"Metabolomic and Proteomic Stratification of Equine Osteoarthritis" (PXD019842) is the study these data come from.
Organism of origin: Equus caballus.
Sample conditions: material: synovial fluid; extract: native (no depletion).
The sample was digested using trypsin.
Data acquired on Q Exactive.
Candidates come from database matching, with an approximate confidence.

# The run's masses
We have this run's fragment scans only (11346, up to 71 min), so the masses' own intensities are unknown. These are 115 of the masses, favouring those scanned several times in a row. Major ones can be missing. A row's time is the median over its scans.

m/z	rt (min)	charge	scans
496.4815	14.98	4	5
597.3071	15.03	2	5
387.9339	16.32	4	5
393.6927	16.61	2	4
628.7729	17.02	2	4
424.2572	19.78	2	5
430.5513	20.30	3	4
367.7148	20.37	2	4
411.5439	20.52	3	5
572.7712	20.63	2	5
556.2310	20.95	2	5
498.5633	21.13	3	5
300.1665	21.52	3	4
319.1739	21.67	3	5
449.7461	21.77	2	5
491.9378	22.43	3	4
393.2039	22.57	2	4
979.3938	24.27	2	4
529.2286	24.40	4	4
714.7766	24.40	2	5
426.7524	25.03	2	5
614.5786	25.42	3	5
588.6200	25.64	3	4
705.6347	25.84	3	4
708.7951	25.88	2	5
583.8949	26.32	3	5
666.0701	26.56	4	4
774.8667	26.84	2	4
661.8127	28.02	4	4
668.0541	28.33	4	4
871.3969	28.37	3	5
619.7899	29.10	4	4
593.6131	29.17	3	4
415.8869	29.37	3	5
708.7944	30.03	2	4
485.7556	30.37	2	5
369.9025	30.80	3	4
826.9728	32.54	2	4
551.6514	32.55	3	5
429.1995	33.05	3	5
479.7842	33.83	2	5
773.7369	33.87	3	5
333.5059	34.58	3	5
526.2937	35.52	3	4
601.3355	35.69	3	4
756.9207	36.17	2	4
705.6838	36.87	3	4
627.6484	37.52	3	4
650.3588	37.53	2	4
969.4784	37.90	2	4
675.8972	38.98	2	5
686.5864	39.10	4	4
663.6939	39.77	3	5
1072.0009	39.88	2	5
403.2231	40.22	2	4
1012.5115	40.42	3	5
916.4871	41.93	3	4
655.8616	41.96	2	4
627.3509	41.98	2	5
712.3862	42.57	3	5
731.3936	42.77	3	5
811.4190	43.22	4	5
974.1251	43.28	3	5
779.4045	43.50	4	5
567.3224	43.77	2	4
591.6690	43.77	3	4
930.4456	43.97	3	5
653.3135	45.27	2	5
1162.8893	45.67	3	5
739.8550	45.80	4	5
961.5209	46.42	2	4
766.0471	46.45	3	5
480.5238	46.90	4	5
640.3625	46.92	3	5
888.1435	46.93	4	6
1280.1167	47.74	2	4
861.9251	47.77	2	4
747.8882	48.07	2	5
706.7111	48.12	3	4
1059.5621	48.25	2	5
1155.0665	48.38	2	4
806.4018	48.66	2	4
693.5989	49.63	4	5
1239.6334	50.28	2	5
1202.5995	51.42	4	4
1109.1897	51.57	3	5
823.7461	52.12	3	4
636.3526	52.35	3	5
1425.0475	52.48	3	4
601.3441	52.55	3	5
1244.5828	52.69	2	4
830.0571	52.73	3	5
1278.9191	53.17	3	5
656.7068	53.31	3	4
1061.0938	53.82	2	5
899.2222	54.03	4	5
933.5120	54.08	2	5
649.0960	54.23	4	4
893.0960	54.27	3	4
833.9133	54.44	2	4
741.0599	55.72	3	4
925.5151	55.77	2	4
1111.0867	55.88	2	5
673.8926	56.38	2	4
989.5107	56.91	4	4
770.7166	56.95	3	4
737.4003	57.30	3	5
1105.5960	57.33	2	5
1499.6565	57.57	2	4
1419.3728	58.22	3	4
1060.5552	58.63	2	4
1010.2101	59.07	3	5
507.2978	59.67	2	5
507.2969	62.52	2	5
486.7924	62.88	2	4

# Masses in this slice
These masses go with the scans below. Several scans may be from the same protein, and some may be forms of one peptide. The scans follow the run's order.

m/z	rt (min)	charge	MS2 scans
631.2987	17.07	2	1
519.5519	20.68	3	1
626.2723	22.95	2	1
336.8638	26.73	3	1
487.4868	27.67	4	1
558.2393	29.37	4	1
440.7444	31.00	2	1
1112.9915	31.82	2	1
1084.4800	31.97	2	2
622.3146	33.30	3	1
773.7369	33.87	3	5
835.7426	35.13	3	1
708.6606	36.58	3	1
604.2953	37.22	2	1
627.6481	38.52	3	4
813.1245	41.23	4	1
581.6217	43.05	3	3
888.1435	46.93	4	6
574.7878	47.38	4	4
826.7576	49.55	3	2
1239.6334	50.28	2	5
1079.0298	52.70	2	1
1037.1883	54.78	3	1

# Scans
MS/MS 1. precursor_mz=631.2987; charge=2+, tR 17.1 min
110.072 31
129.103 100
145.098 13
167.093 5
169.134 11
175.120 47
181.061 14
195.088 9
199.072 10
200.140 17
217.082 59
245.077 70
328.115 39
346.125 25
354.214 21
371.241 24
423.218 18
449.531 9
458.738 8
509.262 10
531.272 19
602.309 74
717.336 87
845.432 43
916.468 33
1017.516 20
Putative peptide: DETAKDAC[+57.0215]PVR [0.99]
Explained peaks:
110.072 31 ?
129.103 100 ?
145.098 13 ?
167.093 5 ?
169.134 11 ?
175.120 47 y1
181.061 14 ?
195.088 9 ?
199.072 10 ?
200.140 17 AK internal
217.082 59 a2
245.077 70 b2
328.115 39 b3-H2O
346.125 25 b3
354.214 21 y3-NH3
371.241 24 y3
423.218 18 y7++
449.531 9 ?
458.738 8 y8++
509.262 10 y9++
531.272 19 y4
602.309 74 y5
717.336 87 y6
845.432 43 y7
916.468 33 y8
1017.516 20 y9

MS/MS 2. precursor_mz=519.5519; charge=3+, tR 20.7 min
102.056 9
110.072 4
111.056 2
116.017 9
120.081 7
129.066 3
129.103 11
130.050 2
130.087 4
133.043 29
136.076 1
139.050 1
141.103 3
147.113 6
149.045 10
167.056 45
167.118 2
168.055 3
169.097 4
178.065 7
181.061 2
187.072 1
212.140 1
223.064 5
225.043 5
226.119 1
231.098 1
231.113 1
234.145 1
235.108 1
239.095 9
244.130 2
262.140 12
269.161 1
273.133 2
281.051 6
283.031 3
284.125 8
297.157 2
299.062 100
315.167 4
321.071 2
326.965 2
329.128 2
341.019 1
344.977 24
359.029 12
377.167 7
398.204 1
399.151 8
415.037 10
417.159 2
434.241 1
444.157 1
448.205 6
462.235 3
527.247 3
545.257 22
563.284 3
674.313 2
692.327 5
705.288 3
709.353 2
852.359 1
Putative peptide: KADFTEC[+57.0215]C[+57.0215]PADDK [0.99]
Explained peaks:
102.056 9 imm. E
110.072 4 ?
111.056 2 ?
116.017 9 ?
120.081 7 imm. F
129.066 3 ?
129.103 11 y1-H2O
130.050 2 ?
130.087 4 y1-NH3
133.043 29 imm. C(cam)
136.076 1 ?
139.050 1 ?
141.103 3 ?
147.113 6 y1
149.045 10 ?
167.056 45 ?
167.118 2 ?
168.055 3 ?
169.097 4 ?
178.065 7 ?
181.061 2 ?
187.072 1 ?
212.140 1 ?
223.064 5 ?
225.043 5 ?
226.119 1 ?
231.098 1 ?
231.113 1 ?
234.145 1 ?
235.108 1 ?
239.095 9 ?
244.130 2 y2-H2O
262.140 12 y2
269.161 1 ?
273.133 2 y5++
281.051 6 ?
283.031 3 ?
284.125 8 PAD internal
297.157 2 b3-H2O
299.062 100 ?
315.167 4 b3
321.071 2 ?
326.965 2 ?
329.128 2 C[+57.0215]PA internal
341.019 1 ?
344.977 24 ?
359.029 12 ?
377.167 7 y3
398.204 1 ?
399.151 8 PADD internal
415.037 10 ?
417.159 2 ?
434.241 1 a4
444.157 1 C[+57.0215]PAD internal
448.205 6 y4
462.235 3 b4
527.247 3 y5-H2O
545.257 22 y5
563.284 3 b5
674.313 2 b6-H2O
692.327 5 b6
705.288 3 y6
709.353 2 ?
852.359 1 b7

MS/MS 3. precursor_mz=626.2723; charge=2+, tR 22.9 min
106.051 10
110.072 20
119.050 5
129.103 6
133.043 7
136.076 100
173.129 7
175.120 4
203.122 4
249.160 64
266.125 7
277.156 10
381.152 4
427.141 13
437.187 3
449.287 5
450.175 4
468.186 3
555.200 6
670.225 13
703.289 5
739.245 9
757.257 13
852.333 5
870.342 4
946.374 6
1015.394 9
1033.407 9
Putative peptide: YIC[+57.0215]EHQDSIS [0.99]
Explained peaks:
106.051 10 y1
110.072 20 imm. H
119.050 5 ?
129.103 6 ?
133.043 7 imm. C(cam)
136.076 100 imm. Y
173.129 7 ?
175.120 4 ?
203.122 4 ?
249.160 64 a2
266.125 7 HQ internal
277.156 10 b2
381.152 4 HQD internal
427.141 13 C[+57.0215]EH internal
437.187 3 b3
449.287 5 ?
450.175 4 ?
468.186 3 HQDS internal
555.200 6 C[+57.0215]EHQ internal
670.225 13 ?
703.289 5 b5
739.245 9 ?
757.257 13 ?
852.333 5 ?
870.342 4 ?
946.374 6 b7
1015.394 9 b8-H2O
1033.407 9 b8

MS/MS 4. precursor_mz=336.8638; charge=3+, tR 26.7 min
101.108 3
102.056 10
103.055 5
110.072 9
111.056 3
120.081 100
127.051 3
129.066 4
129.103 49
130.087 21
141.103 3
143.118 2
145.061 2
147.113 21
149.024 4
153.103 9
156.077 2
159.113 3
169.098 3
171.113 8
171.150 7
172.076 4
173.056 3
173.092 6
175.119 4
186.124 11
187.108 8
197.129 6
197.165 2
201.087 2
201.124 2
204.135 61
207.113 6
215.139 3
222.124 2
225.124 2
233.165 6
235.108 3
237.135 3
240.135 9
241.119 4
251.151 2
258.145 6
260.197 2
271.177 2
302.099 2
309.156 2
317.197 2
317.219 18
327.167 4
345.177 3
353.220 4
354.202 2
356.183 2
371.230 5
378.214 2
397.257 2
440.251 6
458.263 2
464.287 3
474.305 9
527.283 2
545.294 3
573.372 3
Putative peptide: KELSSFIGK [0.99]
Explained peaks:
101.108 3 a1
102.056 10 imm. E
103.055 5 ?
110.072 9 ?
111.056 3 ?
120.081 100 imm. F
127.051 3 ?
129.066 4 ?
129.103 49 y1-H2O
130.087 21 y1-NH3
141.103 3 ?
143.118 2 IG-CO internal
145.061 2 ?
147.113 21 y1
149.024 4 ?
153.103 9 ?
156.077 2 ?
159.113 3 y3++
169.098 3 ?
171.113 8 IG internal
171.150 7 ?
172.076 4 ?
173.056 3 ?
173.092 6 ?
175.119 4 ?
186.124 11 y2-H2O
187.108 8 y2-NH3
197.129 6 ?
197.165 2 ?
201.087 2 ?
201.124 2 LS internal
204.135 61 y2
207.113 6 SF-CO internal
215.139 3 ?
222.124 2 ?
225.124 2 ?
233.165 6 ?
235.108 3 SF internal
237.135 3 ?
240.135 9 b2-H2O
241.119 4 b2-NH3
251.151 2 y7+++
258.145 6 b2
260.197 2 ?
271.177 2 ?
302.099 2 ?
309.156 2 ?
317.197 2 ?
317.219 18 y3
327.167 4 ?
345.177 3 ?
353.220 4 b3-H2O
354.202 2 b3-NH3
356.183 2 ?
371.230 5 b3
378.214 2 ?
397.257 2 ?
440.251 6 b4-H2O
458.263 2 b4
464.287 3 y4
474.305 9 ?
527.283 2 b5-H2O
545.294 3 b5
573.372 3 ?

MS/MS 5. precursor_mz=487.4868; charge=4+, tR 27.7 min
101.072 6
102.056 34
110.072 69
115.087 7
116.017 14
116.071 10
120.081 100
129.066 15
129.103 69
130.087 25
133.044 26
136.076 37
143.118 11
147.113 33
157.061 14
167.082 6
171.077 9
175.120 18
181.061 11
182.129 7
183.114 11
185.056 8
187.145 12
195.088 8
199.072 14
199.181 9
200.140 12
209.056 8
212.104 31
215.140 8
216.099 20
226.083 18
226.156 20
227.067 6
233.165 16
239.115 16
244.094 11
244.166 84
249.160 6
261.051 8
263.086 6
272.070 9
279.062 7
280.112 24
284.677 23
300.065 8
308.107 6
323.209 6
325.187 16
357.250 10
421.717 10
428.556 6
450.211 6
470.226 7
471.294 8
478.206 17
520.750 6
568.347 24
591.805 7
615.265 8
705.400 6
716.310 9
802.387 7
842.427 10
Putative peptide: NEC[+57.0215]FLTHKD[-18.0106]DHPNLPK [0.40]; else NEC[+57.0215]FLTHKDD[-18.0106]HPNLPK [0.40]
Too few site-determining ions to place the modification firmly.
Explained peaks, assuming the first:
101.072 6 ?
102.056 34 imm. E
110.072 69 imm. H
115.087 7 ?
116.017 14 ?
116.071 10 ?
120.081 100 imm. F
129.066 15 ?
129.103 69 y1-H2O
130.087 25 y1-NH3
133.044 26 imm. C(cam)
136.076 37 ?
143.118 11 ?
147.113 33 y1
157.061 14 ?
167.082 6 ?
171.077 9 ?
175.120 18 ?
181.061 11 ?
182.129 7 ?
183.114 11 ?
185.056 8 ?
187.145 12 LT-CO internal
195.088 8 ?
199.072 14 ?
199.181 9 ?
200.140 12 ?
209.056 8 ?
212.104 31 PN internal
215.140 8 LT internal
216.099 20 a2
226.083 18 b2-H2O
226.156 20 y2-H2O
227.067 6 b2-NH3
233.165 16 ?
239.115 16 TH internal
244.094 11 b2
244.166 84 y2
249.160 6 ?
261.051 8 ?
263.086 6 ?
272.070 9 ?
279.062 7 ?
280.112 24 C[+57.0215]F-CO internal
284.677 23 y5++
300.065 8 ?
308.107 6 C[+57.0215]F internal
323.209 6 ?
325.187 16 PNL internal
357.250 10 y3
421.717 10 ?
428.556 6 y11+++
450.211 6 ?
470.226 7 ?
471.294 8 y4
478.206 17 HKD[-18.0106]D internal
520.750 6 ?
568.347 24 y5
591.805 7 y10++
615.265 8 ?
705.400 6 y6
716.310 9 ?
802.387 7 ?
842.427 10 ?

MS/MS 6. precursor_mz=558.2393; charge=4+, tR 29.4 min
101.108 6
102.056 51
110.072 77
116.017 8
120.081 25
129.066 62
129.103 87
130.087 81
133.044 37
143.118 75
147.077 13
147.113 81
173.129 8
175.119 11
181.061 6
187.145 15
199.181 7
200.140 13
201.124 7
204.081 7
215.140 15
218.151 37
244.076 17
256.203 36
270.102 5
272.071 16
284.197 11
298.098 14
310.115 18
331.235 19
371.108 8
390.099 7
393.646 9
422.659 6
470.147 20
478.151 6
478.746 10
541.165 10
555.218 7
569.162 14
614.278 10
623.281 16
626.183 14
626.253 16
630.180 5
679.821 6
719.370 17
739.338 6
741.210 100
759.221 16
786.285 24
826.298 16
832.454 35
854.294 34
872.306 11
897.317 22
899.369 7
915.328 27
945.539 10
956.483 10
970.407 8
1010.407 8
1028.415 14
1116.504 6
Putative peptide: EC[+57.0215]C[+57.0215]HGDLLEC[+57.0215]ADDRAD[-18.0106]LAK [0.15]; else EC[+57.0215]C[+57.0215]HGDLLEC[+57.0215]AD[-18.0106]DRADLAK [0.15]; else EC[+57.0215]C[+57.0215]HGDLLEC[+57.0215]ADD[-18.0106]RADLAK [0.15]
Too few site-determining ions to place the modification firmly.
Explained peaks, assuming the first:
101.108 6 imm. K
102.056 51 a1
110.072 77 imm. H
116.017 8 ?
120.081 25 ?
129.066 62 ?
129.103 87 y1-H2O
130.087 81 y1-NH3
133.044 37 imm. C(cam)
143.118 75 ?
147.077 13 ?
147.113 81 y1
173.129 8 ?
175.119 11 ?
181.061 6 ?
187.145 15 ?
199.181 7 ?
200.140 13 y2-H2O
201.124 7 y2-NH3
204.081 7 ?
215.140 15 ?
218.151 37 y2
244.076 17 ?
256.203 36 ?
270.102 5 C[+57.0215]H-CO internal
272.071 16 b2-H2O
284.197 11 ?
298.098 14 C[+57.0215]H internal
310.115 18 HGD internal
331.235 19 y3
371.108 8 b6-H2O++
390.099 7 ?
393.646 9 ?
422.659 6 ?
470.147 20 C[+57.0215]HGD internal
478.151 6 ?
478.746 10 y9++
541.165 10 ?
555.218 7 ?
569.162 14 b4-H2O
614.278 10 y11-H2O++
623.281 16 y11++
626.183 14 b5-H2O
626.253 16 ?
630.180 5 ?
679.821 6 y12++
719.370 17 ?
739.338 6 ?
741.210 100 b6-H2O
759.221 16 b6
786.285 24 ?
826.298 16 ?
832.454 35 ?
854.294 34 b7-H2O
872.306 11 b7
897.317 22 ?
899.369 7 ?
915.328 27 ?
945.539 10 ?
956.483 10 y9
970.407 8 ?
1010.407 8 ?
1028.415 14 ?
1116.504 6 y10

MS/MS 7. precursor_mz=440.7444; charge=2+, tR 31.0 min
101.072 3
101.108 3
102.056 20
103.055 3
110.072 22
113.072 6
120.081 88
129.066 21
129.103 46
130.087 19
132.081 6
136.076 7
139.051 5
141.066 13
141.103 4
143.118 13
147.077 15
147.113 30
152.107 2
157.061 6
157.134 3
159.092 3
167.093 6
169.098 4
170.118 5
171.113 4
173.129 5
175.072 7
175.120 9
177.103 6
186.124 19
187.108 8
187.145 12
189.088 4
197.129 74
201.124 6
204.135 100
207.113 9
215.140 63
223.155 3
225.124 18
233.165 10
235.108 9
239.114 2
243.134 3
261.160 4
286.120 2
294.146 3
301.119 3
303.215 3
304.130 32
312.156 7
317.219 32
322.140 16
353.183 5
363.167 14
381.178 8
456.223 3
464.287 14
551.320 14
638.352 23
Compared with scan 4, this peptide measures about 128.10 Da lighter. The peaks in common include that scan's y1, y2, y3 and y4. Moved by the same mass: scan 4's b3 to 243.134 (b2 here).
Putative peptide: ELSSFIGK [0.99]
Explained peaks:
101.072 3 ?
101.108 3 imm. K
102.056 20 a1
103.055 3 ?
110.072 22 ?
113.072 6 ?
120.081 88 imm. F
129.066 21 ?
129.103 46 y1-H2O
130.087 19 y1-NH3
132.081 6 ?
136.076 7 ?
139.051 5 ?
141.066 13 ?
141.103 4 ?
143.118 13 IG-CO internal
147.077 15 SS-CO internal
147.113 30 y1
152.107 2 ?
157.061 6 SS-H2O internal
157.134 3 ?
159.092 3 ?
167.093 6 ?
169.098 4 ?
170.118 5 ?
171.113 4 IG internal
173.129 5 LS-CO internal
175.072 7 SS internal
175.120 9 ?
177.103 6 ?
186.124 19 y2-H2O
187.108 8 y2-NH3
187.145 12 ?
189.088 4 ?
197.129 74 ?
201.124 6 LS internal
204.135 100 y2
207.113 9 SF-CO internal
215.140 63 a2
223.155 3 ?
225.124 18 b2-H2O
233.165 10 FI-CO internal
235.108 9 SF internal
239.114 2 ?
243.134 3 b2
261.160 4 FI internal
286.120 2 ?
294.146 3 ?
301.119 3 ?
303.215 3 ?
304.130 32 SSF-H2O internal
312.156 7 b3-H2O
317.219 32 y3
322.140 16 SSF internal
353.183 5 ?
363.167 14 ?
381.178 8 ?
456.223 3 ?
464.287 14 y4
551.320 14 y5
638.352 23 y6

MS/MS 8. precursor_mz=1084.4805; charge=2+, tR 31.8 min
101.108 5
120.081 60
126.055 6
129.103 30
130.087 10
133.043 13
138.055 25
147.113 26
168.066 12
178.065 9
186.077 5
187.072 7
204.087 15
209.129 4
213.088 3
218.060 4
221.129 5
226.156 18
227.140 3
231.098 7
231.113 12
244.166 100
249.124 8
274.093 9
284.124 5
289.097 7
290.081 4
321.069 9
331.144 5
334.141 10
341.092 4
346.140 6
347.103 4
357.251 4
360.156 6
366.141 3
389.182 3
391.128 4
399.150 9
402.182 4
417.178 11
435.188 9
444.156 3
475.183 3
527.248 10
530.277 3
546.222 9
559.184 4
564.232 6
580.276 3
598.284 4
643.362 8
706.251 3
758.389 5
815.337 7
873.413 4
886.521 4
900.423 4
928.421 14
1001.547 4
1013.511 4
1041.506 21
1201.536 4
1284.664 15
Putative peptide: ADFTEC[+57.0215]C[+57.0215]PADDKAGC[+57.0215]LIPK [0.99]
Explained peaks:
101.108 5 imm. K
120.081 60 imm. F
126.055 6 ?
129.103 30 y1-H2O
130.087 10 y1-NH3
133.043 13 imm. C(cam)
138.055 25 ?
147.113 26 y1
168.066 12 ?
178.065 9 ?
186.077 5 ?
187.072 7 b2
204.087 15 ?
209.129 4 ?
213.088 3 TE-H2O internal
218.060 4 GC[+57.0215] internal
221.129 5 FT-CO internal
226.156 18 y2-H2O
227.140 3 y2-NH3
231.098 7 TE internal
231.113 12 FT-H2O internal
244.166 100 y2
249.124 8 FT internal
274.093 9 ?
284.124 5 PAD internal
289.097 7 AGC[+57.0215] internal
290.081 4 EC[+57.0215] internal
321.069 9 C[+57.0215]C[+57.0215] internal
331.144 5 GC[+57.0215]L internal
334.141 10 b3
341.092 4 ?
346.140 6 ?
347.103 4 ?
357.251 4 y3
360.156 6 ?
366.141 3 ?
389.182 3 ?
391.128 4 TEC[+57.0215] internal
399.150 9 PADD internal
402.182 4 AGC[+57.0215]L internal
417.178 11 b4-H2O
435.188 9 b4
444.156 3 C[+57.0215]PAD internal
475.183 3 ?
527.248 10 PADDK internal
530.277 3 ?
546.222 9 b5-H2O
559.184 4 ?
564.232 6 b5
580.276 3 ?
598.284 4 PADDKA internal
643.362 8 ?
706.251 3 b6-H2O
758.389 5 ?
815.337 7 ?
873.413 4 ?
886.521 4 y8
900.423 4 ?
928.421 14 ?
1001.547 4 y9
1013.511 4 ?
1041.506 21 ?
1201.536 4 ?
1284.664 15 y12

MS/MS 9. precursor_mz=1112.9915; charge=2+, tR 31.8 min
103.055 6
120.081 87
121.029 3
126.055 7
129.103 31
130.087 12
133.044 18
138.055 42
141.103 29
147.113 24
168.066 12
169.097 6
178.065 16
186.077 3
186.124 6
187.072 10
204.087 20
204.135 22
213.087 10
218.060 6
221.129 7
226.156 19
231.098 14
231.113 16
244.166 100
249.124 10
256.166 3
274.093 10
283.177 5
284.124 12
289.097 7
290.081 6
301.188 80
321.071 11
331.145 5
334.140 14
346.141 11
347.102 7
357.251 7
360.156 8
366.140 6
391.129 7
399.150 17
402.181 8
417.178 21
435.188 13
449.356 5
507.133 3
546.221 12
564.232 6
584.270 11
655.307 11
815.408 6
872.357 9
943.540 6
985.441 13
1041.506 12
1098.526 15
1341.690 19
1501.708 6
Relative to scan 8, the neutral mass is about 57.02 Da heavier. Recurring here: scan 8's b2, b3, b4, b5, y1, y2 and y3. Shifted by that mass: that scan's y8 to 943.540, y12 to 1341.690.
Putative peptide: ADFTEC[+57.0215]C[+57.0215]PADDK[+57.0215]AGC[+57.0215]LIPK [0.65]
Explained peaks:
103.055 6 ?
120.081 87 imm. F
121.029 3 ?
126.055 7 ?
129.103 31 y1-H2O
130.087 12 y1-NH3
133.044 18 imm. C(cam)
138.055 42 ?
141.103 29 ?
147.113 24 y1
168.066 12 ?
169.097 6 ?
178.065 16 ?
186.077 3 ?
186.124 6 ?
187.072 10 b2
204.087 20 ?
204.135 22 ?
213.087 10 ?
218.060 6 ?
221.129 7 ?
226.156 19 y2-H2O
231.098 14 ?
231.113 16 ?
244.166 100 y2
249.124 10 ?
256.166 3 ?
274.093 10 ?
283.177 5 ?
284.124 12 PAD internal
289.097 7 AGC[+57.0215] internal
290.081 6 ?
301.188 80 ?
321.071 11 ?
331.145 5 GC[+57.0215]L internal
334.140 14 b3
346.141 11 ?
347.102 7 ?
357.251 7 y3
360.156 8 ?
366.140 6 ?
391.129 7 TEC[+57.0215] internal
399.150 17 PADD internal
402.181 8 AGC[+57.0215]L internal
417.178 21 b4-H2O
435.188 13 b4
449.356 5 ?
507.133 3 ?
546.221 12 b5-H2O
564.232 6 b5
584.270 11 PADDK[+57.0215] internal
655.307 11 PADDK[+57.0215]A internal
815.408 6 ?
872.357 9 ?
943.540 6 y8
985.441 13 ?
1041.506 12 ?
1098.526 15 ?
1341.690 19 y12
1501.708 6 y13

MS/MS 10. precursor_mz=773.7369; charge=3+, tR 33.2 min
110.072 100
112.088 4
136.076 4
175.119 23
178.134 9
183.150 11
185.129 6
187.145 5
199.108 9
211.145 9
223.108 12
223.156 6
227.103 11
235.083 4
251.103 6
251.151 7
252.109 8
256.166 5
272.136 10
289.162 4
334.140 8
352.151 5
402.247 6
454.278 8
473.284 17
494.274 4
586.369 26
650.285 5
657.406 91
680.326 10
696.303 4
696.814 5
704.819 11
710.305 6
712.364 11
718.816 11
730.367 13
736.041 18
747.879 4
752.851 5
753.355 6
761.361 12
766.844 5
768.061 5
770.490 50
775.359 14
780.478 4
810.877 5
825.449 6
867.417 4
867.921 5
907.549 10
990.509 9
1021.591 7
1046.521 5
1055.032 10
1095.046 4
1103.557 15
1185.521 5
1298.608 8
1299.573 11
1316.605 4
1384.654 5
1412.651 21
Putative peptide: LPESERLPC[+57.0215]SENHLALALNR [0.99]
Explained peaks:
110.072 100 imm. H
112.088 4 imm. R-NH3
136.076 4 ?
175.119 23 y1
178.134 9 ?
183.150 11 a2
185.129 6 LA internal
187.145 5 ?
199.108 9 PE-CO internal
211.145 9 b2
223.108 12 ?
223.156 6 HL-CO internal
227.103 11 PE internal
235.083 4 ?
251.103 6 ?
251.151 7 HL internal
252.109 8 NH internal
256.166 5 ALA internal
272.136 10 y2-NH3
289.162 4 y2
334.140 8 ?
352.151 5 ?
402.247 6 y3
454.278 8 y8++
473.284 17 y4
494.274 4 ?
586.369 26 y5
650.285 5 ?
657.406 91 y6
680.326 10 ?
696.303 4 ?
696.814 5 ?
704.819 11 ?
710.305 6 ?
712.364 11 b6
718.816 11 ?
730.367 13 ?
736.041 18 y19+++
747.879 4 y13++
752.851 5 ?
753.355 6 ?
761.361 12 ?
766.844 5 b13-NH3++
768.061 5 prec-NH3+++
770.490 50 y7
775.359 14 b13++
780.478 4 ?
810.877 5 ?
825.449 6 b7
867.417 4 b15++
867.921 5 b15++ iso1
907.549 10 y8
990.509 9 y17++
1021.591 7 y9
1046.521 5 y18-NH3++
1055.032 10 y18++
1095.046 4 y19-NH3++
1103.557 15 y19++
1185.521 5 ?
1298.608 8 b11
1299.573 11 ?
1316.605 4 ?
1384.654 5 a12
1412.651 21 b12

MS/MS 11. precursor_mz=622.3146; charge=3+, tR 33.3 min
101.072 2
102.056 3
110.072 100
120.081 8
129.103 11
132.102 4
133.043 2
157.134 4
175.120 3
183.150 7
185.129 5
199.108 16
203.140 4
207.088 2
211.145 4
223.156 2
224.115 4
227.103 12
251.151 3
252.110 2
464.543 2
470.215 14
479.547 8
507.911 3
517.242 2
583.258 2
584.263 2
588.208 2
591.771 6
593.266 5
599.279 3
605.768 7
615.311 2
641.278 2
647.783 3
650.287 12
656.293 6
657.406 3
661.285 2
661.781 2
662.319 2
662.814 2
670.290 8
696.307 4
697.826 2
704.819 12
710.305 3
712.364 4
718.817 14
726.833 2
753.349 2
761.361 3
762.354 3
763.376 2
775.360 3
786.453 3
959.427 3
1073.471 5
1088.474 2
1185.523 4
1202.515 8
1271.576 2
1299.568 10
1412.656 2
Against scan 10, the neutral mass is about 454.27 Da lighter. The peaks in common include scan 10's b2, b6, b12 and b13++. Moved by the same mass, divided by the ion's charge: scan 10's y5 to 132.102 (y1 here), y6 to 203.140 (y2 here), y17++ to 763.376 (y13++ here).
Putative peptide: LPESERLPC[+57.0215]SENHLAL [0.85]
Explained peaks:
101.072 2 ?
102.056 3 imm. E
110.072 100 imm. H
120.081 8 ?
129.103 11 ?
132.102 4 y1
133.043 2 imm. C(cam)
157.134 4 ?
175.120 3 ?
183.150 7 a2
185.129 5 y2-H2O
199.108 16 ?
203.140 4 y2
207.088 2 ?
211.145 4 b2
223.156 2 ?
224.115 4 ?
227.103 12 ?
251.151 3 ?
252.110 2 ?
464.543 2 ?
470.215 14 ?
479.547 8 ?
507.911 3 ?
517.242 2 ?
583.258 2 ?
584.263 2 ?
588.208 2 PC[+57.0215]SEN internal
591.771 6 ?
593.266 5 ?
599.279 3 PESER internal
605.768 7 ?
615.311 2 ?
641.278 2 ?
647.783 3 ?
650.287 12 ?
656.293 6 ?
657.406 3 ?
661.285 2 ?
661.781 2 ?
662.319 2 ?
662.814 2 ?
670.290 8 ?
696.307 4 ?
697.826 2 b12-H2O++
704.819 12 ?
710.305 3 ?
712.364 4 b6
718.817 14 ?
726.833 2 ?
753.349 2 ?
761.361 3 ?
762.354 3 ?
763.376 2 y13++
775.360 3 b13++
786.453 3 ?
959.427 3 ?
1073.471 5 ?
1088.474 2 ?
1185.523 4 ?
1202.515 8 ?
1271.576 2 ?
1299.568 10 ?
1412.656 2 b12

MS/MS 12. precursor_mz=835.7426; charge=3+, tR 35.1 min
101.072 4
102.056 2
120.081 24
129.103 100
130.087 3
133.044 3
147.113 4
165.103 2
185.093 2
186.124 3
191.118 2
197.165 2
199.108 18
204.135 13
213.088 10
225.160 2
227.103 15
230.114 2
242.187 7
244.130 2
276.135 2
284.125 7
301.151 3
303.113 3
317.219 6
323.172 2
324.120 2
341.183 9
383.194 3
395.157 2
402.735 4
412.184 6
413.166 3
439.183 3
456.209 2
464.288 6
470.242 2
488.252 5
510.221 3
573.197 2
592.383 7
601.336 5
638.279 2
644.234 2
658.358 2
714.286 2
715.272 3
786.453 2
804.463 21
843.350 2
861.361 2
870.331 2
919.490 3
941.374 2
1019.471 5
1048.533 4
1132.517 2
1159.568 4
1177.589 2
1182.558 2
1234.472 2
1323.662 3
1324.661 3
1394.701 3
Putative peptide: LKPEPDAQ[+0.9840]C[+57.0215]AAFQEDPDKFLGK [0.90]
Explained peaks:
101.072 4 imm. Q
102.056 2 imm. E
120.081 24 imm. F
129.103 100 y1-H2O
130.087 3 y1-NH3
133.044 3 imm. C(cam)
147.113 4 y1
165.103 2 ?
185.093 2 ?
186.124 3 y2-H2O
191.118 2 ?
197.165 2 ?
199.108 18 ?
204.135 13 y2
213.088 10 ?
225.160 2 b2-NH3
227.103 15 ?
230.114 2 ?
242.187 7 b2
244.130 2 ?
276.135 2 ?
284.125 7 PDA internal
301.151 3 ?
303.113 3 C[+57.0215]AA internal
317.219 6 y3
323.172 2 ?
324.120 2 ?
341.183 9 PDK internal
383.194 3 ?
395.157 2 ?
402.735 4 y7++
412.184 6 ?
413.166 3 EPDA internal
439.183 3 PEPD internal
456.209 2 DPDK internal
464.288 6 y4
470.242 2 ?
488.252 5 PDKF internal
510.221 3 PEPDA internal
573.197 2 PDAQ[+0.9840]C[+57.0215] internal
592.383 7 y5
601.336 5 PDKFL internal
638.279 2 ?
644.234 2 PDAQ[+0.9840]C[+57.0215]A internal
658.358 2 PDKFLG internal
714.286 2 ?
715.272 3 ?
786.453 2 y7-H2O
804.463 21 y7
843.350 2 ?
861.361 2 ?
870.331 2 ?
919.490 3 y8
941.374 2 ?
1019.471 5 y18++
1048.533 4 y9
1132.517 2 y20++
1159.568 4 y10-NH3
1177.589 2 ?
1182.558 2 b11
1234.472 2 ?
1323.662 3 y11
1324.661 3 y11 iso1
1394.701 3 y12

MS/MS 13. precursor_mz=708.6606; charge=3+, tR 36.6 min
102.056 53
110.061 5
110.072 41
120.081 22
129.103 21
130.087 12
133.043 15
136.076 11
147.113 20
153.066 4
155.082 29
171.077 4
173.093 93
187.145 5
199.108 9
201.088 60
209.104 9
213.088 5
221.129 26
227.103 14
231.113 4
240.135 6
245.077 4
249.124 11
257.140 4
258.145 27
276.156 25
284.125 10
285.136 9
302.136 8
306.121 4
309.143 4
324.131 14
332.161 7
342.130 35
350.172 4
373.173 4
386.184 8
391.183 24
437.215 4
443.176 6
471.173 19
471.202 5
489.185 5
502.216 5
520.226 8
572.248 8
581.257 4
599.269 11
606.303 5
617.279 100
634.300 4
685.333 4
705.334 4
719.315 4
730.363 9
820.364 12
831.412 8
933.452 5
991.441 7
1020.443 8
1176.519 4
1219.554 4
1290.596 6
Putative peptide: AETFTFHADIC[+57.0215]TLPEDEK [0.99]
Explained peaks:
102.056 53 imm. E
110.061 5 ?
110.072 41 imm. H
120.081 22 imm. F
129.103 21 y1-H2O
130.087 12 y1-NH3
133.043 15 imm. C(cam)
136.076 11 ?
147.113 20 y1
153.066 4 ?
155.082 29 ?
171.077 4 ?
173.093 93 a2
187.145 5 ?
199.108 9 PE-CO internal
201.088 60 b2
209.104 9 HA internal
213.088 5 ?
221.129 26 TF-CO internal
227.103 14 PE internal
231.113 4 TF-H2O internal
240.135 6 ?
245.077 4 ED internal
249.124 11 TF internal
257.140 4 FH-CO internal
258.145 27 y2-H2O
276.156 25 y2
284.125 10 b3-H2O
285.136 9 FH internal
302.136 8 b3
306.121 4 ?
309.143 4 y5++
324.131 14 HAD internal
332.161 7 TFT-H2O internal
342.130 35 PED internal
350.172 4 TFT internal
373.173 4 y3-H2O
386.184 8 TFH internal
391.183 24 y3
437.215 4 HADI internal
443.176 6 ?
471.173 19 PEDE internal
471.202 5 FHAD internal
489.185 5 ?
502.216 5 y4-H2O
520.226 8 y4
572.248 8 ?
581.257 4 ?
599.269 11 y5-H2O
606.303 5 ?
617.279 100 y5
634.300 4 ?
685.333 4 ?
705.334 4 ?
719.315 4 ?
730.363 9 y6
820.364 12 ?
831.412 8 y7
933.452 5 ?
991.441 7 y8
1020.443 8 b9
1176.519 4 ?
1219.554 4 y10
1290.596 6 y11

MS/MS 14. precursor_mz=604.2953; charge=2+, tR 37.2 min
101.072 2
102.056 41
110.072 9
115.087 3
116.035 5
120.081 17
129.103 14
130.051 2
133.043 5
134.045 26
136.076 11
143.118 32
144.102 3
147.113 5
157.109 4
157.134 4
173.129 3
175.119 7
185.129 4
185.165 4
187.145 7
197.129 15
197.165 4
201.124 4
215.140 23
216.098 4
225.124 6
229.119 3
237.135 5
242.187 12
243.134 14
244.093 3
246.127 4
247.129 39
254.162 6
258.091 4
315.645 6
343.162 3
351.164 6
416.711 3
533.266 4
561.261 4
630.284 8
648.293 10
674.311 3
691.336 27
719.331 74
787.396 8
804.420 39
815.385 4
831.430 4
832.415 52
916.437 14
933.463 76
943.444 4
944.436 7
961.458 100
Putative peptide: RPC[+57.0215]FSALELD [0.99]
Explained peaks:
101.072 2 ?
102.056 41 imm. E
110.072 9 ?
115.087 3 ?
116.035 5 y1-H2O
120.081 17 imm. F
129.103 14 ?
130.051 2 ?
133.043 5 imm. C(cam)
134.045 26 y1
136.076 11 ?
143.118 32 ?
144.102 3 ?
147.113 5 ?
157.109 4 ?
157.134 4 AL-CO internal
173.129 3 ?
175.119 7 ?
185.129 4 AL internal
185.165 4 ?
187.145 7 ?
197.129 15 ?
197.165 4 ?
201.124 4 ?
215.140 23 LE-CO internal
216.098 4 ?
225.124 6 LE-H2O internal
229.119 3 y2-H2O
237.135 5 b2-NH3
242.187 12 ?
243.134 14 LE internal
244.093 3 ?
246.127 4 ?
247.129 39 y2
254.162 6 b2
258.091 4 PC[+57.0215] internal
315.645 6 b5-H2O++
343.162 3 ?
351.164 6 b6-H2O++
416.711 3 b7++
533.266 4 a4
561.261 4 b4
630.284 8 b5-H2O
648.293 10 b5
674.311 3 ?
691.336 27 a6
719.331 74 b6
787.396 8 ?
804.420 39 a7
815.385 4 b7-NH3
831.430 4 ?
832.415 52 b7
916.437 14 ?
933.463 76 a8
943.444 4 b8-H2O
944.436 7 b8-NH3
961.458 100 b8

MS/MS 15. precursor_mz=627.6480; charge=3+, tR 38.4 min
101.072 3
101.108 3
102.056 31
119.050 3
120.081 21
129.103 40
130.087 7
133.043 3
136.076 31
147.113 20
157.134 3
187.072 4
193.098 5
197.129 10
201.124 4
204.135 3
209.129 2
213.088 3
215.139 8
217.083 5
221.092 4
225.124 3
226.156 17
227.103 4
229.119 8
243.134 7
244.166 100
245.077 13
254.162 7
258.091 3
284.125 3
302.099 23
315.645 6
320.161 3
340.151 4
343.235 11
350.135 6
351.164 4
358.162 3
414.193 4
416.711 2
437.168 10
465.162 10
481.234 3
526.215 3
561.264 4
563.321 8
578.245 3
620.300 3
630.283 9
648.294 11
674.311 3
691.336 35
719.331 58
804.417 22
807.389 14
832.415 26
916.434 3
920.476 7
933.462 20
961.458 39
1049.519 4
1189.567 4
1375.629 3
Relative to scan 14, this peptide measures about 673.35 Da heavier. Shared peaks include that scan's b2, b4, b5, b6, b7, b7++ and b8. Shifted by that mass: that scan's y1 to 807.389 (y7 here), y2 to 920.476 (y8 here).
Putative peptide: RPC[+57.0215]FSALELDEGYVPK [0.99]
Explained peaks:
101.072 3 ?
101.108 3 imm. K
102.056 31 imm. E
119.050 3 ?
120.081 21 imm. F
129.103 40 y1-H2O
130.087 7 y1-NH3
133.043 3 imm. C(cam)
136.076 31 imm. Y
147.113 20 y1
157.134 3 ?
187.072 4 EG internal
193.098 5 GY-CO internal
197.129 10 VP internal
201.124 4 LD-CO internal
204.135 3 ?
209.129 2 ?
213.088 3 ?
215.139 8 LE-CO internal
217.083 5 DE-CO internal
221.092 4 GY internal
225.124 3 LE-H2O internal
226.156 17 y2-H2O
227.103 4 ?
229.119 8 LD internal
243.134 7 LE internal
244.166 100 y2
245.077 13 DE internal
254.162 7 b2
258.091 3 PC[+57.0215] internal
284.125 3 ?
302.099 23 DEG internal
315.645 6 b5-H2O++
320.161 3 GYV internal
340.151 4 ELD-H2O internal
343.235 11 y3
350.135 6 EGY internal
351.164 4 b6-H2O++
358.162 3 ELD internal
414.193 4 b3
416.711 2 b7++
437.168 10 ?
465.162 10 DEGY internal
481.234 3 b8++
526.215 3 ?
561.264 4 b4
563.321 8 y5
578.245 3 ?
620.300 3 a5
630.283 9 b5-H2O
648.294 11 b5
674.311 3 ?
691.336 35 a6
719.331 58 b6
804.417 22 a7
807.389 14 y7
832.415 26 b7
916.434 3 ?
920.476 7 y8
933.462 20 a8
961.458 39 b8
1049.519 4 y9
1189.567 4 b10
1375.629 3 b12

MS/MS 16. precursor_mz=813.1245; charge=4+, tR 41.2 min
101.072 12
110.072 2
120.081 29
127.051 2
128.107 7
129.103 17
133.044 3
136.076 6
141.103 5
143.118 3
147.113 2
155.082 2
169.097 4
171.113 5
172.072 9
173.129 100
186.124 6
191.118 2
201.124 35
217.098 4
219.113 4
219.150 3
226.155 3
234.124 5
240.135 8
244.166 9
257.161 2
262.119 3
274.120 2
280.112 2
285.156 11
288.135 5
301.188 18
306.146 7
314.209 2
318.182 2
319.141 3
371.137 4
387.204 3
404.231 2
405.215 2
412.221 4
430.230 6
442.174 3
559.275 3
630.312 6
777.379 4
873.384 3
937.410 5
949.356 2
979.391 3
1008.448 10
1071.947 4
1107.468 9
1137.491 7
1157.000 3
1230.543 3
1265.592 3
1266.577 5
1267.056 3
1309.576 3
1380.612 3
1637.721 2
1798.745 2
Putative peptide: TVLGNFSAFVAK[+57.0215]C[+57.0215]C[+57.0215]GAEDKEAC[+57.0215]FAEEGPK [0.85]
Explained peaks:
101.072 12 ?
110.072 2 ?
120.081 29 imm. F
127.051 2 ?
128.107 7 ?
129.103 17 y1-H2O
133.044 3 imm. C(cam)
136.076 6 ?
141.103 5 ?
143.118 3 LG-CO internal
147.113 2 y1
155.082 2 GP internal
169.097 4 ?
171.113 5 LG internal
172.072 9 GN internal
173.129 100 a2
186.124 6 ?
191.118 2 AF-CO internal
201.124 35 b2
217.098 4 ?
219.113 4 AF internal
219.150 3 ?
226.155 3 y2-H2O
234.124 5 NF-CO internal
240.135 8 ?
244.166 9 y2
257.161 2 AK[+57.0215] internal
262.119 3 NF internal
274.120 2 ?
280.112 2 ?
285.156 11 LGN internal
288.135 5 FSA-H2O internal
301.188 18 y3
306.146 7 FSA internal
314.209 2 b3
318.182 2 AFV internal
319.141 3 GNF internal
371.137 4 ?
387.204 3 ?
404.231 2 ?
405.215 2 SAFV internal
412.221 4 y4-H2O
430.230 6 y4
442.174 3 ?
559.275 3 y5
630.312 6 y6
777.379 4 y7
873.384 3 y23+++
937.410 5 y8
949.356 2 ?
979.391 3 y17++
1008.448 10 y9
1071.947 4 y18++
1107.468 9 y19++
1137.491 7 y10
1157.000 3 y20++
1230.543 3 y21++
1265.592 3 y11
1266.577 5 ?
1267.056 3 ?
1309.576 3 y23++
1380.612 3 y12
1637.721 2 y15
1798.745 2 ?

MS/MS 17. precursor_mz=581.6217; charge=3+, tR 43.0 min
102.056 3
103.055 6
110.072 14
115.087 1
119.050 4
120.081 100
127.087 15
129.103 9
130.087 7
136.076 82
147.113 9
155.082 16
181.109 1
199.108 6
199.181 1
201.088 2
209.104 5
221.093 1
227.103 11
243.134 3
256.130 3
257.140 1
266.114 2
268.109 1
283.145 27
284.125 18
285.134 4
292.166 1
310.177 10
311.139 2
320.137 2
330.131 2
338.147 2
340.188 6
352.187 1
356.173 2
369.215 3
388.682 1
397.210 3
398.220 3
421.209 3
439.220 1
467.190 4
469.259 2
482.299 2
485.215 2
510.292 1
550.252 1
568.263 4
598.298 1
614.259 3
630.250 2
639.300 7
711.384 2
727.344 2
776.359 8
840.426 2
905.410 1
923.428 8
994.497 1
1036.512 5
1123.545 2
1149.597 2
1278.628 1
Putative peptide: FYGPELLFHAEEYK [0.99]
Explained peaks:
102.056 3 imm. E
103.055 6 ?
110.072 14 imm. H
115.087 1 ?
119.050 4 ?
120.081 100 imm. F
127.087 15 GP-CO internal
129.103 9 y1-H2O
130.087 7 y1-NH3
136.076 82 imm. Y
147.113 9 y1
155.082 16 GP internal
181.109 1 HA-CO internal
199.108 6 PE-CO internal
199.181 1 ?
201.088 2 AE internal
209.104 5 HA internal
221.093 1 YG internal
227.103 11 PE internal
243.134 3 EL internal
256.130 3 ?
257.140 1 FH-CO internal
266.114 2 GPE-H2O internal
268.109 1 ?
283.145 27 a2
284.125 18 GPE internal
285.134 4 FH internal
292.166 1 y2-H2O
310.177 10 y2
311.139 2 b2
320.137 2 HAE-H2O internal
330.131 2 AEE internal
338.147 2 HAE internal
340.188 6 PEL internal
352.187 1 ?
356.173 2 FHA internal
369.215 3 ?
388.682 1 y6++
397.210 3 GPEL internal
398.220 3 LFH internal
421.209 3 y3-H2O
439.220 1 y3
467.190 4 HAEE internal
469.259 2 LFHA internal
482.299 2 ?
485.215 2 FHAE internal
510.292 1 ?
550.252 1 y4-H2O
568.263 4 y4
598.298 1 ?
614.259 3 ?
630.250 2 ?
639.300 7 y5
711.384 2 ?
727.344 2 ?
776.359 8 y6
840.426 2 ?
905.410 1 y7-H2O
923.428 8 y7
994.497 1 ?
1036.512 5 y8
1123.545 2 ?
1149.597 2 y9
1278.628 1 y10

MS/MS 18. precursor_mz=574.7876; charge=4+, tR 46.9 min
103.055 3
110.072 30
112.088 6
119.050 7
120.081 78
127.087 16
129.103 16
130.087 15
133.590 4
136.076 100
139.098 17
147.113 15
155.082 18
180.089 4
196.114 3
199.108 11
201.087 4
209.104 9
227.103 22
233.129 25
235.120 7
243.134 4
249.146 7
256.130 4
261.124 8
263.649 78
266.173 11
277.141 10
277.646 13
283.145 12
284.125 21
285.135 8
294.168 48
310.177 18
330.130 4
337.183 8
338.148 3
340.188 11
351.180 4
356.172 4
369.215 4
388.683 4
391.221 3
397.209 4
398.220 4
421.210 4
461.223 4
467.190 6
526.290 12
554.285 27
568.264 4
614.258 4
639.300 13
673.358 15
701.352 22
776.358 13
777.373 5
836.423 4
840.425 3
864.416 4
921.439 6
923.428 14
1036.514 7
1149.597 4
Compared with scan 17, the neutral mass is about 553.28 Da heavier. Recurring here: that scan's y2, y4, y5, y6, y6++, y7, y8 and y9. Moved by the same mass: that scan's b2 to 864.416 (b6 here).
Putative peptide: RHPYFYGPELLFHAEEYK [0.99]
Explained peaks:
103.055 3 ?
110.072 30 imm. H
112.088 6 imm. R-NH3
119.050 7 ?
120.081 78 imm. F
127.087 16 GP-CO internal
129.103 16 y1-H2O
130.087 15 y1-NH3
133.590 4 ?
136.076 100 imm. Y
139.098 17 ?
147.113 15 y1
155.082 18 GP internal
180.089 4 ?
196.114 3 b3++
199.108 11 PE-CO internal
201.087 4 AE internal
209.104 9 HA internal
227.103 22 PE internal
233.129 25 PY-CO internal
235.120 7 HP internal
243.134 4 EL internal
249.146 7 ?
256.130 4 ?
261.124 8 PY internal
263.649 78 ?
266.173 11 a2
277.141 10 b2-NH3
277.646 13 b4++
283.145 12 ?
284.125 21 GPE internal
285.135 8 FH internal
294.168 48 b2
310.177 18 y2
330.130 4 AEE internal
337.183 8 ?
338.148 3 HAE internal
340.188 11 PEL internal
351.180 4 b5++
356.172 4 FHA internal
369.215 4 ?
388.683 4 y6++
391.221 3 b3
397.209 4 GPEL internal
398.220 4 LFH internal
421.210 4 y3-H2O
461.223 4 b7++
467.190 6 HAEE internal
526.290 12 a4
554.285 27 b4
568.264 4 y4
614.258 4 ?
639.300 13 y5
673.358 15 a5
701.352 22 b5
776.358 13 y6
777.373 5 ?
836.423 4 a6
840.425 3 ?
864.416 4 b6
921.439 6 b7
923.428 14 y7
1036.514 7 y8
1149.597 4 y9

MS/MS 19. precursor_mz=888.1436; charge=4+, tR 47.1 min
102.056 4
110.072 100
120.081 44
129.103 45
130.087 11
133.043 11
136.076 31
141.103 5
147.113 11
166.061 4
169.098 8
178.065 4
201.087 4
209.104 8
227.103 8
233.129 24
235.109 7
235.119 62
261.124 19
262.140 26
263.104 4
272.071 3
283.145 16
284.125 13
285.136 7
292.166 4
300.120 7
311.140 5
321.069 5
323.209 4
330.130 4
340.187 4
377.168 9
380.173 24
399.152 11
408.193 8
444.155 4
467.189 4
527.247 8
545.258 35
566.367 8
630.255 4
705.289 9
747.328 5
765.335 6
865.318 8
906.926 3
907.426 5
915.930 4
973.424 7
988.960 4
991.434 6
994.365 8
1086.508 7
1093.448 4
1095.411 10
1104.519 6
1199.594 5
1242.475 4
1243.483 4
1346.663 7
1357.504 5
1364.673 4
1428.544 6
Compared with scan 2, the neutral mass is about 1992.91 Da heavier. The peaks in common include that scan's y1, y2, y3 and y6.
Putative peptide: HPYFYGPELLFHAEEYKADFTEC[+57.0215]C[+57.0215]PADDK [0.99]
Explained peaks:
102.056 4 imm. E
110.072 100 imm. H
120.081 44 imm. F
129.103 45 y1-H2O
130.087 11 y1-NH3
133.043 11 imm. C(cam)
136.076 31 imm. Y
141.103 5 PA-CO internal
147.113 11 y1
166.061 4 ?
169.098 8 PA internal
178.065 4 ?
201.087 4 AE internal
209.104 8 HA internal
227.103 8 PE internal
233.129 24 PY-CO internal
235.109 7 DF-CO internal
235.119 62 b2
261.124 19 PY internal
262.140 26 y2
263.104 4 DF internal
272.071 3 ?
283.145 16 YF-CO internal
284.125 13 GPE internal
285.136 7 FH internal
292.166 4 YK internal
300.120 7 ?
311.140 5 YF internal
321.069 5 C[+57.0215]C[+57.0215] internal
323.209 4 ?
330.130 4 AEE internal
340.187 4 PEL internal
377.168 9 y3
380.173 24 b3-H2O
399.152 11 PADD internal
408.193 8 PYF internal
444.155 4 C[+57.0215]PAD internal
467.189 4 HAEE internal
527.247 8 b4-H2O
545.258 35 b4
566.367 8 ?
630.255 4 ?
705.289 9 y6
747.328 5 b6-H2O
765.335 6 b6
865.318 8 y7
906.926 3 b15-H2O++
907.426 5 b15-H2O++ iso1
915.930 4 b15++
973.424 7 b8-H2O
988.960 4 ?
991.434 6 b8
994.365 8 y8
1086.508 7 b9-H2O
1093.448 4 y18++
1095.411 10 y9
1104.519 6 b9
1199.594 5 b10-H2O
1242.475 4 y10
1243.483 4 y10 iso1
1346.663 7 b11-H2O
1357.504 5 y11
1364.673 4 b11
1428.544 6 y12

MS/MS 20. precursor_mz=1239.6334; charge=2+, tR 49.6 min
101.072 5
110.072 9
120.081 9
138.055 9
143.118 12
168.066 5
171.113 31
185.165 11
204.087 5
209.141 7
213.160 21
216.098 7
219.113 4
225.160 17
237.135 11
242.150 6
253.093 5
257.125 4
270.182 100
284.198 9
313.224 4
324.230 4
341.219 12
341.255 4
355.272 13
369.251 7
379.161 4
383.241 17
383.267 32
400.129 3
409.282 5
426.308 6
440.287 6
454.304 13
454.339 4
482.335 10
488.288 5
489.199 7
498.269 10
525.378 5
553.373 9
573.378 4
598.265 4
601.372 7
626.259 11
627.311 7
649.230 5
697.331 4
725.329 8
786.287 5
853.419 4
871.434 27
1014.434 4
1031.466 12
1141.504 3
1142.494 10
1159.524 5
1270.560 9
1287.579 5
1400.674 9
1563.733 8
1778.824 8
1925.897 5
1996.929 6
Putative peptide: GLVLVAFSQYLQQC[+57.0215]PFEDHVK [0.99]
Explained peaks:
101.072 5 imm. Q
110.072 9 imm. H
120.081 9 imm. F
138.055 9 ?
143.118 12 a2
168.066 5 ?
171.113 31 b2
185.165 11 LV-CO internal
204.087 5 ?
209.141 7 HV-CO internal
213.160 21 LV internal
216.098 7 SQ internal
219.113 4 AF internal
225.160 17 ?
237.135 11 HV internal
242.150 6 LQ internal
253.093 5 DH internal
257.125 4 QQ internal
270.182 100 b3
284.198 9 LVA internal
313.224 4 ?
324.230 4 ?
341.219 12 ?
341.255 4 ?
355.272 13 a4
369.251 7 ?
379.161 4 SQY internal
383.241 17 y3
383.267 32 b4
400.129 3 ?
409.282 5 ?
426.308 6 ?
440.287 6 ?
454.304 13 ?
454.339 4 a5
482.335 10 b5
488.288 5 ?
489.199 7 PFED internal
498.269 10 y4
525.378 5 a6
553.373 9 b6
573.378 4 ?
598.265 4 ?
601.372 7 ?
626.259 11 PFEDH internal
627.311 7 y5
649.230 5 ?
697.331 4 ?
725.329 8 PFEDHV internal
786.287 5 ?
853.419 4 y7-H2O
871.434 27 y7
1014.434 4 y8-NH3
1031.466 12 y8
1141.504 3 y9-H2O
1142.494 10 y9-NH3
1159.524 5 y9
1270.560 9 y10-NH3
1287.579 5 y10
1400.674 9 y11
1563.733 8 y12
1778.824 8 y14
1925.897 5 y15
1996.929 6 y16

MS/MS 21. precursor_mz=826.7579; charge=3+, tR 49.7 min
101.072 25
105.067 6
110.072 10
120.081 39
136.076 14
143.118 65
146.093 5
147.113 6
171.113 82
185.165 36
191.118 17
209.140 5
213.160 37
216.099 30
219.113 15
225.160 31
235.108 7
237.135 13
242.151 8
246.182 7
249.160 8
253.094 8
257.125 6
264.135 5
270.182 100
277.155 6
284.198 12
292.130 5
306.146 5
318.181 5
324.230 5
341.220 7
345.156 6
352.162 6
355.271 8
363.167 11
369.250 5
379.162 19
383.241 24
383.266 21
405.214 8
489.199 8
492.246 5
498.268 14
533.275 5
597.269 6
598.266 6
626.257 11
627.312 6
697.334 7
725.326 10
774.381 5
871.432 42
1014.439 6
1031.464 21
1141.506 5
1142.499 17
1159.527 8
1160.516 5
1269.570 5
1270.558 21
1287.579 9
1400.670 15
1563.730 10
The same neutral mass as scan 20, at another charge and at about the same time. Recurring here: scan 20's y4, y5, y7, y8, y9, y10, y11 and y12.
Putative peptide: GLVLVAFSQYLQQC[+57.0215]PFEDHVK [0.99]
Explained peaks:
101.072 25 imm. Q
105.067 6 ?
110.072 10 imm. H
120.081 39 imm. F
136.076 14 imm. Y
143.118 65 a2
146.093 5 ?
147.113 6 y1
171.113 82 b2
185.165 36 LV-CO internal
191.118 17 AF-CO internal
209.140 5 HV-CO internal
213.160 37 LV internal
216.099 30 SQ internal
219.113 15 AF internal
225.160 31 ?
235.108 7 FS internal
237.135 13 HV internal
242.151 8 LQ internal
246.182 7 y2
249.160 8 YL-CO internal
253.094 8 DH internal
257.125 6 QQ internal
264.135 5 QY-CO internal
270.182 100 b3
277.155 6 YL internal
284.198 12 LVA internal
292.130 5 QY internal
306.146 5 AFS internal
318.181 5 VAF internal
324.230 5 ?
341.220 7 ?
345.156 6 FSQ-H2O internal
352.162 6 DHV internal
355.271 8 a4
363.167 11 FSQ internal
369.250 5 ?
379.162 19 SQY internal
383.241 24 y3
383.266 21 b4
405.214 8 QYL internal
489.199 8 PFED internal
492.246 5 SQYL internal
498.268 14 y4
533.275 5 QYLQ internal
597.269 6 ?
598.266 6 ?
626.257 11 PFEDH internal
627.312 6 y5
697.334 7 ?
725.326 10 PFEDHV internal
774.381 5 y6
871.432 42 y7
1014.439 6 y8-NH3
1031.464 21 y8
1141.506 5 y9-H2O
1142.499 17 y9-NH3
1159.527 8 y9
1160.516 5 ?
1269.570 5 y10-H2O
1270.558 21 y10-NH3
1287.579 9 y10
1400.670 15 y11
1563.730 10 y12

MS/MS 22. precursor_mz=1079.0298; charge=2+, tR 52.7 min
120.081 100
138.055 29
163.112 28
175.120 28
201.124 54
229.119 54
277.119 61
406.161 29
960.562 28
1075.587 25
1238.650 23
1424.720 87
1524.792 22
Putative peptide: DLFEEVGEYDFQNALIVR [0.90]
Explained peaks:
120.081 100 imm. F
138.055 29 ?
163.112 28 ?
175.120 28 y1
201.124 54 a2
229.119 54 b2
277.119 61 FE internal
406.161 29 FEE internal
960.562 28 y8
1075.587 25 y9
1238.650 23 y10
1424.720 87 y12
1524.792 22 ?

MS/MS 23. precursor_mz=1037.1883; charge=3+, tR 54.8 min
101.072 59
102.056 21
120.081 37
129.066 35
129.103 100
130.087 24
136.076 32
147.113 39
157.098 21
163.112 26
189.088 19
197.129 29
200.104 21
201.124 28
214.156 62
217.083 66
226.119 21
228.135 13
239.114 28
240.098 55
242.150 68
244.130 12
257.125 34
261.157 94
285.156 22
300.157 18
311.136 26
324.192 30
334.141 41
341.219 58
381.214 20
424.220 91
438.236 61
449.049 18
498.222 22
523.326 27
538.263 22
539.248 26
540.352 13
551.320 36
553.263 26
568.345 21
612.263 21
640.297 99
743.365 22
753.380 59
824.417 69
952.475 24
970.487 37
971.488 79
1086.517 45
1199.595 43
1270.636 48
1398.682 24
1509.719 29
Putative peptide: QLVGGISEADISEQGVQQALDFALSEYNK [0.99]
Explained peaks:
101.072 59 a1
102.056 21 imm. E
120.081 37 imm. F
129.066 35 ?
129.103 100 y1-H2O
130.087 24 y1-NH3
136.076 32 imm. Y
147.113 39 y1
157.098 21 VG internal
163.112 26 ?
189.088 19 SE-CO internal
197.129 29 ?
200.104 21 QA internal
201.124 28 IS internal
214.156 62 a2
217.083 66 SE internal
226.119 21 ?
228.135 13 VQ internal
239.114 28 ?
240.098 55 ?
242.150 68 b2
244.130 12 y2-NH3
257.125 34 QQ internal
261.157 94 y2
285.156 22 QGV internal
300.157 18 ADI internal
311.136 26 ?
324.192 30 b3-NH3
334.141 41 DFA internal
341.219 58 b3
381.214 20 b4-NH3
424.220 91 y3
438.236 61 b5-NH3
449.049 18 ?
498.222 22 ?
523.326 27 ?
538.263 22 ?
539.248 26 ?
540.352 13 a6
551.320 36 b6-NH3
553.263 26 y4
568.345 21 b6
612.263 21 ?
640.297 99 y5
743.365 22 ?
753.380 59 y6
824.417 69 y7
952.475 24 b10-H2O
970.487 37 b10
971.488 79 y8
1086.517 45 y9
1199.595 43 y10
1270.636 48 y11
1398.682 24 y12
1509.719 29 y13-NH3

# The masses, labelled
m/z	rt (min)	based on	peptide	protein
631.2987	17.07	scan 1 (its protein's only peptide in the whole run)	DETAKDAC[+57.0215]PVR	FAM185A (rests on one peptide)
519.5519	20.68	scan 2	KADFTEC[+57.0215]C[+57.0215]PADDK	ALB
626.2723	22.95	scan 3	YIC[+57.0215]EHQDSIS	ALB
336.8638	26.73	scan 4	KELSSFIGK	Vitamin D-binding protein (F6T0P6)
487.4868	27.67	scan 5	NEC[+57.0215]FLTHKD[-18.0106]DHPNLPK (only a guess)	ALB, if the peptide is right
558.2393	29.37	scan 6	EC[+57.0215]C[+57.0215]HGDLLEC[+57.0215]ADDRAD[-18.0106]LAK (only a guess)	ALB, if the peptide is right
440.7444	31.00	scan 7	ELSSFIGK	Vitamin D-binding protein (F6T0P6)
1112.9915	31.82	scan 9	ADFTEC[+57.0215]C[+57.0215]PADDK[+57.0215]AGC[+57.0215]LIPK (uncertain)	a variant or close relative of ALB, if the peptide is right
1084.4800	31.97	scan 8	ADFTEC[+57.0215]C[+57.0215]PADDKAGC[+57.0215]LIPK	a variant or close relative of ALB
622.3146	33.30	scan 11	LPESERLPC[+57.0215]SENHLAL	ALB
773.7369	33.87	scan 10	LPESERLPC[+57.0215]SENHLALALNR	ALB
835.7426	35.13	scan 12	LKPEPDAQ[+0.9840]C[+57.0215]AAFQEDPDKFLGK	ALB
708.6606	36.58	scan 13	AETFTFHADIC[+57.0215]TLPEDEK	ALB
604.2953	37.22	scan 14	RPC[+57.0215]FSALELD	ALB
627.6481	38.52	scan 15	RPC[+57.0215]FSALELDEGYVPK	ALB
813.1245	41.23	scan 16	TVLGNFSAFVAK[+57.0215]C[+57.0215]C[+57.0215]GAEDKEAC[+57.0215]FAEEGPK	a variant or close relative of ALB
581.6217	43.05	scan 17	FYGPELLFHAEEYK	ALB
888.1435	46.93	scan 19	HPYFYGPELLFHAEEYKADFTEC[+57.0215]C[+57.0215]PADDK	ALB
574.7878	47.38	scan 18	RHPYFYGPELLFHAEEYK	ALB
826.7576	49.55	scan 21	GLVLVAFSQYLQQC[+57.0215]PFEDHVK	ALB
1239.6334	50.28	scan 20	GLVLVAFSQYLQQC[+57.0215]PFEDHVK	ALB
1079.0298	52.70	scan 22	DLFEEVGEYDFQNALIVR	ALB
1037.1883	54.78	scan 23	QLVGGISEADISEQGVQQALDFALSEYNK	CST3

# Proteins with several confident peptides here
- Scans 2, 3, 8, 10, 11, 12, 13, 14, 15, 16, 17, 18, 19, 20, 21 and 22: 15 peptides of Albumin (ALB, P35747) or of its close relatives. Scans 5, 6 and 9 may belong here too.
- Scans 4 and 7: 2 peptides of Vitamin D-binding protein (GC, F6T0P6). These scans cover residues 408-416 of its 488 residues.